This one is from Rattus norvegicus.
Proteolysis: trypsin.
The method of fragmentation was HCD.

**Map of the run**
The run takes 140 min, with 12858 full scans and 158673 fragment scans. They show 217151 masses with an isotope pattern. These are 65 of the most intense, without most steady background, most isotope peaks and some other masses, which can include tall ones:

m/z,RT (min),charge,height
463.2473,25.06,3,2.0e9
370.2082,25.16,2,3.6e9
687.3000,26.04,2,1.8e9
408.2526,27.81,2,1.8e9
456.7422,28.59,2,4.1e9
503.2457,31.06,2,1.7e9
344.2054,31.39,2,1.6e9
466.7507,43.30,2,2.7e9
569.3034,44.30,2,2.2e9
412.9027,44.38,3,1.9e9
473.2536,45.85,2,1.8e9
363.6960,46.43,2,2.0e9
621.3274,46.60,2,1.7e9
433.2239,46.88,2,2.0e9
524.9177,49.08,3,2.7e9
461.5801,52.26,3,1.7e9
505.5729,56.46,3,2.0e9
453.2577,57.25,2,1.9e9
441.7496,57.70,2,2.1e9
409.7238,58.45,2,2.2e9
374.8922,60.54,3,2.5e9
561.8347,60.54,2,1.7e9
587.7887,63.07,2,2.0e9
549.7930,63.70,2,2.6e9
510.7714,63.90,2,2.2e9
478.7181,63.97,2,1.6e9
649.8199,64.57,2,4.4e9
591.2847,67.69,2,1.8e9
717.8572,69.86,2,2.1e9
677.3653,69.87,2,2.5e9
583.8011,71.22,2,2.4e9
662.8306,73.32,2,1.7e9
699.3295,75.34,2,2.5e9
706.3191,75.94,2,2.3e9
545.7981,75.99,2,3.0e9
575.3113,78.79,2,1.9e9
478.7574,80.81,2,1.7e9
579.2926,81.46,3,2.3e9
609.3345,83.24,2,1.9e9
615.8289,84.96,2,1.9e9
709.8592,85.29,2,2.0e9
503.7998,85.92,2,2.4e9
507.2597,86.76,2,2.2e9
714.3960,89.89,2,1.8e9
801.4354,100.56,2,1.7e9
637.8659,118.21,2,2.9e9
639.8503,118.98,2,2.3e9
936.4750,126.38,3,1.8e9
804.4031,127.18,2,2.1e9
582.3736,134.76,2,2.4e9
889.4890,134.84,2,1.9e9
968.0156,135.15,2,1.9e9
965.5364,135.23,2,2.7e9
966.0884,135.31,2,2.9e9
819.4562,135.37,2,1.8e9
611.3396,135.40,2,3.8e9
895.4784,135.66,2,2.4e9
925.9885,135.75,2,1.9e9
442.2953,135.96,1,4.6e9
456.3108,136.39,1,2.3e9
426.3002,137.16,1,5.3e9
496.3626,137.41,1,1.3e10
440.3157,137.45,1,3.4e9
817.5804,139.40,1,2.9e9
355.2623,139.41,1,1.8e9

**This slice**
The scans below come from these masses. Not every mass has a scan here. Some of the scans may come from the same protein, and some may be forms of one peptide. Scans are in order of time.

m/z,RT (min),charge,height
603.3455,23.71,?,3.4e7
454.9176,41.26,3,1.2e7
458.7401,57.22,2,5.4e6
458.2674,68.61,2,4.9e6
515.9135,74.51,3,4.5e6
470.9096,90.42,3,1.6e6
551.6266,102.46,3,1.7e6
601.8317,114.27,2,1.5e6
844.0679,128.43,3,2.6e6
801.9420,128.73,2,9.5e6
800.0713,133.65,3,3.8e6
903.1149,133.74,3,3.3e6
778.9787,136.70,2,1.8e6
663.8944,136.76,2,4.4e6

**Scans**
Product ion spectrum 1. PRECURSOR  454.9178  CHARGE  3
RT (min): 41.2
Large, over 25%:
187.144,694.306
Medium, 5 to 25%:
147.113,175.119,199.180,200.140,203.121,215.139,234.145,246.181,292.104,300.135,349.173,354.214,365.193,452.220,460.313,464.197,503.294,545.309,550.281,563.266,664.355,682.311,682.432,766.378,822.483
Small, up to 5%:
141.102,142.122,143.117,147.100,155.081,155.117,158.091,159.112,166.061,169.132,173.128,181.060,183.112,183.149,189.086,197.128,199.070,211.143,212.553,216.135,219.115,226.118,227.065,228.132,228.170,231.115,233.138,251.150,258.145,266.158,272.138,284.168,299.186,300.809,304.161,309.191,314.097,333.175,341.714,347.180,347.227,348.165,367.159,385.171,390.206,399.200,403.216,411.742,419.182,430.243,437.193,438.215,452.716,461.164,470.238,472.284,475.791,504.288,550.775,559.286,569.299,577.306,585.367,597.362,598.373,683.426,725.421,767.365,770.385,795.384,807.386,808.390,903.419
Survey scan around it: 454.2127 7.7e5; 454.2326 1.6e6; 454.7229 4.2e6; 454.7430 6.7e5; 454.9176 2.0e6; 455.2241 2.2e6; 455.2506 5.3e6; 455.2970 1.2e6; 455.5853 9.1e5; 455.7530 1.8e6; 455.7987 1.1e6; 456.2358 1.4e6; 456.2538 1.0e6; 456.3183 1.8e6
Fragment ions: y1+ (147.113), a2+ (199.070), b2+ (227.065), y2-H2O+ (228.170), y2+ (246.181), y5++ (299.186), b3+ (314.097), y3+ (347.227), b7++ (348.165), y7-H2O++ (354.214), y8++ (411.742), b9++ (452.220), y4+ (460.313), y9++ (475.791), b11-H2O++ (550.281), b11-NH3++ (550.775), b11++ (559.286), y5+ (597.362), y7+ (725.421), b8+ (766.378), y8+ (822.483), b9+ (903.419)
Peptide: (-18.01)-EDSVKPGAHLTVK, 60%

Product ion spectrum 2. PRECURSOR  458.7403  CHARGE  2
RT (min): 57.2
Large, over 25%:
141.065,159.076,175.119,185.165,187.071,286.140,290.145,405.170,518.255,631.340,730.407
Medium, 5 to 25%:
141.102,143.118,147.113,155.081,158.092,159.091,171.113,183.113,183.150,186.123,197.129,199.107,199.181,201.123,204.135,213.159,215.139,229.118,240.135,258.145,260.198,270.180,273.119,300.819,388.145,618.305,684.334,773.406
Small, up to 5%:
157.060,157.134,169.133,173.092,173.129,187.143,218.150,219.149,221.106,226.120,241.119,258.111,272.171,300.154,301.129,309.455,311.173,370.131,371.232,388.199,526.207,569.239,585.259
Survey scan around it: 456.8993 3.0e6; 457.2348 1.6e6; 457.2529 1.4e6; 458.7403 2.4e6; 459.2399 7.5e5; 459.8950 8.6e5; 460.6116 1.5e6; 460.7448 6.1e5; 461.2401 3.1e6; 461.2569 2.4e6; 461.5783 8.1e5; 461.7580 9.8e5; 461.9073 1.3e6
Fragment ions: y1-NH3+ (158.092), a2+ (159.076), y1+ (175.119), int VL-CO (185.165), b2+ (187.071), int EV-CO (201.123), int VL (213.159), int EV (229.118), a3+ (258.145), y2-NH3+ (273.119), b3+ (286.140), y2+ (290.145), y3-NH3+ (388.145), y3+ (405.170), y4+ (518.255), y5+ (631.340), y6+ (730.407)
Peptide: GEVLLDDR, 99%

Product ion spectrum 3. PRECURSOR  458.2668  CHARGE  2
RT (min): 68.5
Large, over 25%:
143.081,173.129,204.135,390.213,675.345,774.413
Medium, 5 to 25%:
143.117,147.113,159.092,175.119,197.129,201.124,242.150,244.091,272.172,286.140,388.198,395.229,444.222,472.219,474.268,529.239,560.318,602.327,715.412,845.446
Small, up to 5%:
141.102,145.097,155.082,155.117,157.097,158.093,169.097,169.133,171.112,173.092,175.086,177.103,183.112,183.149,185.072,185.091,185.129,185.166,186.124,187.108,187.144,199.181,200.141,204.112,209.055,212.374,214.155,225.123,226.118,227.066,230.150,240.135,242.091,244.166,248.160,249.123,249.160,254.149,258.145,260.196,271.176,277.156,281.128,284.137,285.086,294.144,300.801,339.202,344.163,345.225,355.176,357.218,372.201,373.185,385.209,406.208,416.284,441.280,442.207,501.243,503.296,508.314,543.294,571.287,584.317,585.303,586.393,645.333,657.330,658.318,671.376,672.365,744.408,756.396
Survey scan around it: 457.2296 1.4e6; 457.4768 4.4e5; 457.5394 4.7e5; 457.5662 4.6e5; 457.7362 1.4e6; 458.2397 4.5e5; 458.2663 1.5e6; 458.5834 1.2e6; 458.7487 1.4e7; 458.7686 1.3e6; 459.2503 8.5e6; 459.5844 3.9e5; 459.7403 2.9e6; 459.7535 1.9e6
Fragment ions: y1-NH3+ (158.093), a2+ (173.129), y1+ (175.119), b2-H2O+ (183.112), b2+ (201.124), y3+ (345.225), y4+ (474.268), y5-H2O+ (584.317), y5-NH3+ (585.303), y5+ (602.327), y6+ (715.412)
Peptide: SIIQEVAR, 75%
Probable second peptide in the scan: AAVNGLWGK/2 at m/z 458.26, with b2+ (143.081), y1+ (147.113), y2+ (204.135), b3+ (242.150), y3+ (390.213), y4+ (503.296), y5+ (560.318)

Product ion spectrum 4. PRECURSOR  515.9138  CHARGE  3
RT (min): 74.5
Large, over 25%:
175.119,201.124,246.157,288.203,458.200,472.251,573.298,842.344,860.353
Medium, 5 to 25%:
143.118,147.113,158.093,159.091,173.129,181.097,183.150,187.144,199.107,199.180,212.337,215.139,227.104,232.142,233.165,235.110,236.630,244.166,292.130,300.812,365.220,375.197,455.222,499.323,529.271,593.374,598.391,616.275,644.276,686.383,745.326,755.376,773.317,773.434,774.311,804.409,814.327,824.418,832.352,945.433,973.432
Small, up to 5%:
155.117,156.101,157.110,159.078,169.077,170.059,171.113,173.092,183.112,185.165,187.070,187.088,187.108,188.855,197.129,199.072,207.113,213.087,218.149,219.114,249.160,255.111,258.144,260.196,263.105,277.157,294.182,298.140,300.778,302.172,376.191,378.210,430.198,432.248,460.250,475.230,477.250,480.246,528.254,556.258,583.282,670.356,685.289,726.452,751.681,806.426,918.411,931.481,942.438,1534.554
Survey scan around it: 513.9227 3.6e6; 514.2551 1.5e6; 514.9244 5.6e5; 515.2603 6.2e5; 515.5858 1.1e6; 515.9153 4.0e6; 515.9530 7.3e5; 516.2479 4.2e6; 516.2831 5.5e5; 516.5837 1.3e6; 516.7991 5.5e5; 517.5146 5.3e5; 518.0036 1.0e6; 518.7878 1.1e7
Fragment ions: y1-H2O+ (157.110), y1-NH3+ (158.093), imm(W) (159.091), int TP-CO (171.113), int SL-CO (173.129), y1+ (175.119), int TP-H2O (181.097), int SL-H2O (183.112), int GE (187.070), int LT-CO (187.144), int LT-H2O (197.129), int TP (199.107), int SL (201.124), int LT (215.139), int PE (227.104), y4++ (236.630), y2+ (246.157), b2-NH3+ (255.111), int PEA (298.140), int SLT (302.172), y3+ (375.197), y7-H2O++ (378.210), y4-NH3+ (455.222), b4+ (458.200), y4+ (472.251), y5+ (573.298), b5+ (644.276), y6+ (686.383), a6+ (745.326), b6+ (773.317), b7-H2O+ (842.344), b7+ (860.353), b8+ (973.432)
Peptide: DRGEWESLTPEAR, 99%

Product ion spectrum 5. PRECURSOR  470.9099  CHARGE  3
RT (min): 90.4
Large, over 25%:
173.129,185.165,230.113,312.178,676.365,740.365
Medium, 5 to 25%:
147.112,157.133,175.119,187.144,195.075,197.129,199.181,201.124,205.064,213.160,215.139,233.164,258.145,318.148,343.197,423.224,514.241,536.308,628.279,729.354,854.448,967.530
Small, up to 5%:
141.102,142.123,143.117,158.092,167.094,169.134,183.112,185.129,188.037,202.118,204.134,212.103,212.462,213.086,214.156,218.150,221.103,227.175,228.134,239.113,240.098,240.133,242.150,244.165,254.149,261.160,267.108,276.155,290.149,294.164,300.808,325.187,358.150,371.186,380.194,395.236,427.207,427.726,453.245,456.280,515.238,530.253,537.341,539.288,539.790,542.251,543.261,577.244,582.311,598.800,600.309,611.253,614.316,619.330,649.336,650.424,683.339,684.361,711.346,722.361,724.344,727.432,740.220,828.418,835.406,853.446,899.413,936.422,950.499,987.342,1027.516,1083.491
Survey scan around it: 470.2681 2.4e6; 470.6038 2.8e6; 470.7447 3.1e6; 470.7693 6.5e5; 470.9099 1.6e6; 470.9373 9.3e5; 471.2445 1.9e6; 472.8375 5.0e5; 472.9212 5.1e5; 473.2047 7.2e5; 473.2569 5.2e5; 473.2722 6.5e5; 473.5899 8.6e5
Fragment ions: none
Peptide: no reliable match
Seems to contain ions of: SLGM(+15.99)IFEK/2 at m/z 470.74, with y1+ (147.112), b2+ (201.124), b3+ (258.145), y2+ (276.155), y3+ (423.224), y4+ (536.308), y5+ (683.339), y6+ (740.365), y7+ (853.446)

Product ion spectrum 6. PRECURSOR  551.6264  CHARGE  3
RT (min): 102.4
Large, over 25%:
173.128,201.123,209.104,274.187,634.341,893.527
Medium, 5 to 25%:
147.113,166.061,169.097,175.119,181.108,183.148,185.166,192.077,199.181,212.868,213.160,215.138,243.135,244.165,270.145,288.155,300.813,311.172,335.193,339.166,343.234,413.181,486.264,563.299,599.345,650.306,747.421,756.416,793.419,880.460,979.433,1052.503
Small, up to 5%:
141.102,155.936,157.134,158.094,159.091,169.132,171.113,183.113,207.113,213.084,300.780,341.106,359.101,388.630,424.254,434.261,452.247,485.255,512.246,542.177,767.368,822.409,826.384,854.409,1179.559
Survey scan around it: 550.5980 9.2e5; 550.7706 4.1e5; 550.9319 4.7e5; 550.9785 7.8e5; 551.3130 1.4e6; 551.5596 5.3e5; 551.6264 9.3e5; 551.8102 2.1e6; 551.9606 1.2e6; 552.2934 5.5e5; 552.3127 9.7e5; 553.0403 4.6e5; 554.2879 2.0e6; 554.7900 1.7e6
Fragment ions: y1-NH3+ (158.094), int LG (171.113), a2+ (173.128), y1+ (175.119), b2-H2O+ (183.113), b2+ (201.123), int PD (213.084), b3-H2O+ (270.145), y2+ (274.187), b3+ (288.155), y4+ (486.264), y5+ (599.345), y7+ (793.419), y8+ (880.460), y10+ (1052.503)
Peptide: SLSLSLGDSGHLPDVR, 99%

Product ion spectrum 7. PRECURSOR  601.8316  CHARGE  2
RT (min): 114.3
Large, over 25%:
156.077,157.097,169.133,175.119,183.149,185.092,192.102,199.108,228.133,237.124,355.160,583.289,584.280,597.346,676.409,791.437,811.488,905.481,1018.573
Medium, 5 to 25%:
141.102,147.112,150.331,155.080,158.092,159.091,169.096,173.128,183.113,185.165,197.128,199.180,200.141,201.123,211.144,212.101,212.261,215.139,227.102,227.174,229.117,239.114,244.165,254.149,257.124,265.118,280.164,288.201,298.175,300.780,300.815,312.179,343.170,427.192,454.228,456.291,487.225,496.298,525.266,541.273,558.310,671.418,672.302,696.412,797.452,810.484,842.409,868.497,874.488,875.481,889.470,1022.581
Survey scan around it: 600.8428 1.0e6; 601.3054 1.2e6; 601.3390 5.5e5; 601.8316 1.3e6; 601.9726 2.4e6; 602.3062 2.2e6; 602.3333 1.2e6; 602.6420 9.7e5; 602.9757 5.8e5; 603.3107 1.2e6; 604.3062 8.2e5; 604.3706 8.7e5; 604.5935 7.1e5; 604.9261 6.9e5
Fragment ions: a2+ (157.097), y1-NH3+ (158.092), y1+ (175.119), b2+ (185.092), b3-H2O+ (280.164), y2+ (288.201), b3+ (298.175), y9++ (558.310), y5+ (676.409), y6+ (791.437), y7+ (905.481), y8+ (1018.573)
Peptide: SPLNDFQLLR, 99%
Probable second peptide in the scan: YTPEQVAM(+15.99)ATVTALHR/3 at m/z 601.98, with b2+ (265.118), y2+ (312.179), y4+ (496.298), y5+ (597.346), y6+ (696.412), y8+ (868.497)

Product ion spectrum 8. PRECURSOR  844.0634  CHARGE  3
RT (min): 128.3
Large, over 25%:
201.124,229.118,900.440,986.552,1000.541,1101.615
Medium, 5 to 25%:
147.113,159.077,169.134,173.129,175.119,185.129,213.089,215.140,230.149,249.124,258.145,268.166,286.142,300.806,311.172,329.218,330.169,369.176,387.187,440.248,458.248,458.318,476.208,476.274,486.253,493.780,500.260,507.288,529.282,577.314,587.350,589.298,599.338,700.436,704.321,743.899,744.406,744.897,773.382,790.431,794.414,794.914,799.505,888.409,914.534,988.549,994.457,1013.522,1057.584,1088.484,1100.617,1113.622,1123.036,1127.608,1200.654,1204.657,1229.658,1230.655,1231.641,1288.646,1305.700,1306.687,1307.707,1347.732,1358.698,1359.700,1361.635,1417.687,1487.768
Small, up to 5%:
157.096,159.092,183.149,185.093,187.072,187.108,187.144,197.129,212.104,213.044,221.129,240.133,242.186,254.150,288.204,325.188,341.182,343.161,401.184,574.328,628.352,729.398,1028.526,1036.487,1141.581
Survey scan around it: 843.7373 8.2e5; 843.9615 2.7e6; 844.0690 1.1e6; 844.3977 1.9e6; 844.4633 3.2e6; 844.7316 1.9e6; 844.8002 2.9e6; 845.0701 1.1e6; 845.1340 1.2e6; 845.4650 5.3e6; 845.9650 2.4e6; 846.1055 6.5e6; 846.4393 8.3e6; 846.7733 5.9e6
Fragment ions: a2+ (159.077), y1+ (175.119), b2+ (187.072), a3+ (258.145), b3+ (286.142), b4+ (343.161), y3-H2O+ (401.184), y4+ (476.208), y5+ (589.298), y6+ (704.321), y8+ (900.440), y18++ (994.457), y9+ (1013.522), y21++ (1123.036), y10+ (1141.581), y11+ (1288.646), y12+ (1417.687)
Peptide: ADVGSIGGTMSHEFQLPVDIGEDR, 90%
Probable second peptide in the scan: VETGVLKPGM(+15.99)VVTFAPVNVTTEVK/3 at m/z 844.47, with y1+ (147.113), b2+ (229.118), b4+ (387.187), y4+ (476.274), b5+ (486.253), b6+ (599.338), y7+ (790.431), y9+ (986.552), y10+ (1057.584), b11+ (1127.608), y11+ (1204.657), y12+ (1305.700)

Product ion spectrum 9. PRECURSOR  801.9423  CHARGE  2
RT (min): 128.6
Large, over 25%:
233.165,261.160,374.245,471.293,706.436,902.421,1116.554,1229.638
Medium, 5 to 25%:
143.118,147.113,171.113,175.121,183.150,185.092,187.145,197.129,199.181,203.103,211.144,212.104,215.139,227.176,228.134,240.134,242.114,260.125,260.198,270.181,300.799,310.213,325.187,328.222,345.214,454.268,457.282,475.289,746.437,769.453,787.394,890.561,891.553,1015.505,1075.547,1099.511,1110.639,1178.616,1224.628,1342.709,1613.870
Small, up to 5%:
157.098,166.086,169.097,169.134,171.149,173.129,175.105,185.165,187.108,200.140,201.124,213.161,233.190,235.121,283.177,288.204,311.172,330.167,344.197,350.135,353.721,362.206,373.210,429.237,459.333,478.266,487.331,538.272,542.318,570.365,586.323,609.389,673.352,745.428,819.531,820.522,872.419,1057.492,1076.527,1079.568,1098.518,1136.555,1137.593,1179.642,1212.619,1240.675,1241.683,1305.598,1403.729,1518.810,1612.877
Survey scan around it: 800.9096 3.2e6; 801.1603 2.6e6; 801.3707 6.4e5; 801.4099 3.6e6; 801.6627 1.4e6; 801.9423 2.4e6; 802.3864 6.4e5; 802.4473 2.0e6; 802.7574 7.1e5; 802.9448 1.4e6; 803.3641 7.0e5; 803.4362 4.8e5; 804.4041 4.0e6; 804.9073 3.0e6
Fragment ions: y1+ (147.113), int IT-CO (187.145), int IT-H2O (197.129), int LI-CO (199.181), int NL-CO (200.140), int PN (212.104), int IT (215.139), int LI (227.176), int NL (228.134), a2+ (233.165), y2+ (260.198), b2+ (261.160), int LIT-H2O (310.213), int PNL (325.187), int LIT (328.222), int TLD (330.167), b3+ (374.245), y4-NH3+ (454.268), a4+ (459.333), y4+ (471.293), int FLIT (475.289), b4+ (487.331), b5-H2O+ (570.365), y5+ (586.323), y6+ (673.352), y7+ (787.394), y8+ (902.421), y9+ (1015.505), y10+ (1116.554), b11-NH3+ (1212.619), b11+ (1229.638), y12+ (1342.709)
Peptide: IFLITLDNSDPNLK, 99%

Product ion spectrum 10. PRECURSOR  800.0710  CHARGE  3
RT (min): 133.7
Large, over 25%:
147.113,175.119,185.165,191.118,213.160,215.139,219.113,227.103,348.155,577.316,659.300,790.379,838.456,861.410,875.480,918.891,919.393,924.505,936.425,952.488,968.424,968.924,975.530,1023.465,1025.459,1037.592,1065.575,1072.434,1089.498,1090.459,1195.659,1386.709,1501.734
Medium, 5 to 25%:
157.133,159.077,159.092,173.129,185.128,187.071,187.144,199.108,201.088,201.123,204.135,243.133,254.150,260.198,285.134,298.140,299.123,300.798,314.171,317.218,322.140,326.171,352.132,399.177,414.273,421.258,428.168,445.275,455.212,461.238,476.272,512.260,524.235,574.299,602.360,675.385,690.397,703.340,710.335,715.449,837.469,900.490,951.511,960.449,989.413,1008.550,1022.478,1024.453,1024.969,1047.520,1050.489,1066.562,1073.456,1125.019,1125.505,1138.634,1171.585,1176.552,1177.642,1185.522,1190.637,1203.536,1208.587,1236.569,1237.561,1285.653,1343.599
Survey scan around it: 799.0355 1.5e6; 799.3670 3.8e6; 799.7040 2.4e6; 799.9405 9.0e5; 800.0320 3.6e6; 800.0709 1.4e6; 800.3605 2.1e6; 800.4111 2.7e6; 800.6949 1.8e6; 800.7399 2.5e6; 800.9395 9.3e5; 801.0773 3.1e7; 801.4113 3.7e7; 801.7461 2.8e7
Fragment ions: y1+ (147.113), y2+ (260.198), b2+ (285.134), int IM(+15.99)S (348.155), b3+ (399.177), y4+ (476.272), b4+ (512.260), y5+ (577.316), b5+ (659.300), y6+ (690.397), y7+ (837.469), y8+ (924.505), b8+ (989.413), y9+ (1037.592), b9-H2O+ (1072.434), b9+ (1090.459), y10+ (1138.634), y11-H2O+ (1177.642), b10-H2O+ (1185.522), y11+ (1195.659), b10+ (1203.536), b12-H2O+ (1343.599)
Peptide: FHNIM(+15.99)SNETIGTLSFLTSEIK, 99%

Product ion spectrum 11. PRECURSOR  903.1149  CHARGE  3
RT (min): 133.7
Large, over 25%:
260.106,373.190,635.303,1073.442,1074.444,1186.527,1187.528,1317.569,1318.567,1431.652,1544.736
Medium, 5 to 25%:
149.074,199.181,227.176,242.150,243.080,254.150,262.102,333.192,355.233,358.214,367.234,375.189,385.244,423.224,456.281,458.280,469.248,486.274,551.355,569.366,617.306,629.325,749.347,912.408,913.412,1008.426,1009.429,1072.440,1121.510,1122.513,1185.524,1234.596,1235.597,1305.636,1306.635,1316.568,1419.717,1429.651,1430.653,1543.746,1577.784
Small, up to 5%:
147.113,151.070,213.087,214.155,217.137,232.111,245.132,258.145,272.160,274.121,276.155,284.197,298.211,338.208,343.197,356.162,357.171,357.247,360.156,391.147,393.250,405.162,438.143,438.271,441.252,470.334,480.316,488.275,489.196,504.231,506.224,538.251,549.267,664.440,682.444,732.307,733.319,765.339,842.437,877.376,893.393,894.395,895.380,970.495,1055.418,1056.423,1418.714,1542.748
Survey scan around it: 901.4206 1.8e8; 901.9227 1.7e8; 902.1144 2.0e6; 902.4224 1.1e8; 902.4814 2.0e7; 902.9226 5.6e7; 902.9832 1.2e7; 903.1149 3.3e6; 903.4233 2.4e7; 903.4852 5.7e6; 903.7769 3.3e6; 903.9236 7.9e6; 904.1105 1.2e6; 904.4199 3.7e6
Fragment ions: none
Peptide: not identified

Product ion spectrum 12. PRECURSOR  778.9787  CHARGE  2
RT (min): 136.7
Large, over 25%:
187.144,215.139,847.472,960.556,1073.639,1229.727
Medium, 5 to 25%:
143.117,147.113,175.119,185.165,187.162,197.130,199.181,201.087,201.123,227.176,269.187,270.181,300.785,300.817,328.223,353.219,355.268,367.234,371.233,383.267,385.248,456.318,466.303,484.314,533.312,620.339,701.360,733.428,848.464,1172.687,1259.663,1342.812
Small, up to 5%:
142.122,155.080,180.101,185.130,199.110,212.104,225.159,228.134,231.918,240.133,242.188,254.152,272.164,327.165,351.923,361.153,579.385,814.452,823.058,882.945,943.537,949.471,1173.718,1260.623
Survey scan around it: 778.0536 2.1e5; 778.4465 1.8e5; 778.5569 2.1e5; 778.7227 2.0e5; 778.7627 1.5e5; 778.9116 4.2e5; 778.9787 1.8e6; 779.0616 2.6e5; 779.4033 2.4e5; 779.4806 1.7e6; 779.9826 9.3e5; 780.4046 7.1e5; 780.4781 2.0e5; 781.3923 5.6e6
Fragment ions: y1+ (147.113), a2+ (187.144), b2-H2O+ (197.130), int LL-CO (199.181), int IS (201.123), b2+ (215.139), int LL (227.176), int LN (228.134), y2-H2O+ (242.188), int LGV (270.181), b3+ (328.223), y3-H2O+ (355.268), int ISC(+57.02) (361.153), b4-H2O+ (367.234), int LLGV (383.267), b4+ (385.248), a5+ (456.318), b5-H2O+ (466.303), b5+ (484.314), y4+ (533.312), b6-H2O+ (579.385), y5+ (620.339), y6+ (733.428), y7+ (847.472), y8-NH3+ (943.537), y8+ (960.556), y9+ (1073.639), y11+ (1229.727), y12+ (1342.812)
Peptide: TLLGVILNISC(+57.02)LLK, 99%

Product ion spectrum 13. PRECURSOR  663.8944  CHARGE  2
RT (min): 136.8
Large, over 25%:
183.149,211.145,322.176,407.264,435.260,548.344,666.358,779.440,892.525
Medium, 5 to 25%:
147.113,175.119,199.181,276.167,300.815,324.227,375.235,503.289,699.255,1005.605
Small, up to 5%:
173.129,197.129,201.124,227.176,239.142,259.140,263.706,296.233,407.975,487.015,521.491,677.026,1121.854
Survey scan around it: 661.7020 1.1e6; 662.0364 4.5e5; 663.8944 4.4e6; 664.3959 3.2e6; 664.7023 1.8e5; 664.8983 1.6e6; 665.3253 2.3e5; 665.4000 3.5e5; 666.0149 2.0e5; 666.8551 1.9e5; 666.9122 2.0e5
Fragment ions: int VT-CO (173.129), y1+ (175.119), int LP-CO (183.149), a2+ (197.129), int LL-CO (199.181), int VT (201.124), int LP (211.145), int LL (227.176), y2-NH3+ (259.140), y2+ (276.167), b3+ (322.176), int LPL (324.227), y3+ (375.235), a4+ (407.264), b4+ (435.260), y4+ (503.289), b5+ (548.344), y5+ (666.358), y6+ (779.440), y7+ (892.525), y8+ (1005.605)
Peptide: (-17.03)-QLPLLLYQVTR, 99%

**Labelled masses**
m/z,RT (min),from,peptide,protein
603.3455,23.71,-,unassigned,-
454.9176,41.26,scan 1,(-18.01)-EDSVKPGAHLTVK (uncertain),"Hnrnpa3, if the peptide is right"
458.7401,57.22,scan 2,GEVLLDDR,Pars2
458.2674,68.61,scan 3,SIIQEVAR (uncertain),"Tmx3, if the peptide is right"
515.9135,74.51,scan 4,DRGEWESLTPEAR,Ube4a
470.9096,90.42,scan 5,unassigned,-
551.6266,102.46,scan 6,SLSLSLGDSGHLPDVR,Pkp3
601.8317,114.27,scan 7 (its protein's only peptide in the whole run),SPLNDFQLLR,Mst1 (rests on one peptide)
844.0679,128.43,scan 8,ADVGSIGGTMSHEFQLPVDIGEDR,Pars2
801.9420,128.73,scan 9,IFLITLDNSDPNLK,Ube4a
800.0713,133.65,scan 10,FHNIM(+15.99)SNETIGTLSFLTSEIK,Ube4a
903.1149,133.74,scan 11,unassigned,-
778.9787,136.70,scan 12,TLLGVILNISC(+57.02)LLK,Ube4a
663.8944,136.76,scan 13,(-17.03)-QLPLLLYQVTR,Pars2

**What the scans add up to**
- Scans 2, 8 and 13: 3 peptides of Probable proline--tRNA ligase, mitochondrial (Pars2, Q5M7W7). These scans cover residues 176-186, 246-269 and 406-413 of its 475 residues.
- Scans 4, 9, 10 and 12: 4 peptides of Ubiquitin conjugation factor E4 A (Ube4a, Q6P7A2). These scans cover residues 91-104, 328-341, 817-829 and 845-865 of its 1066 residues.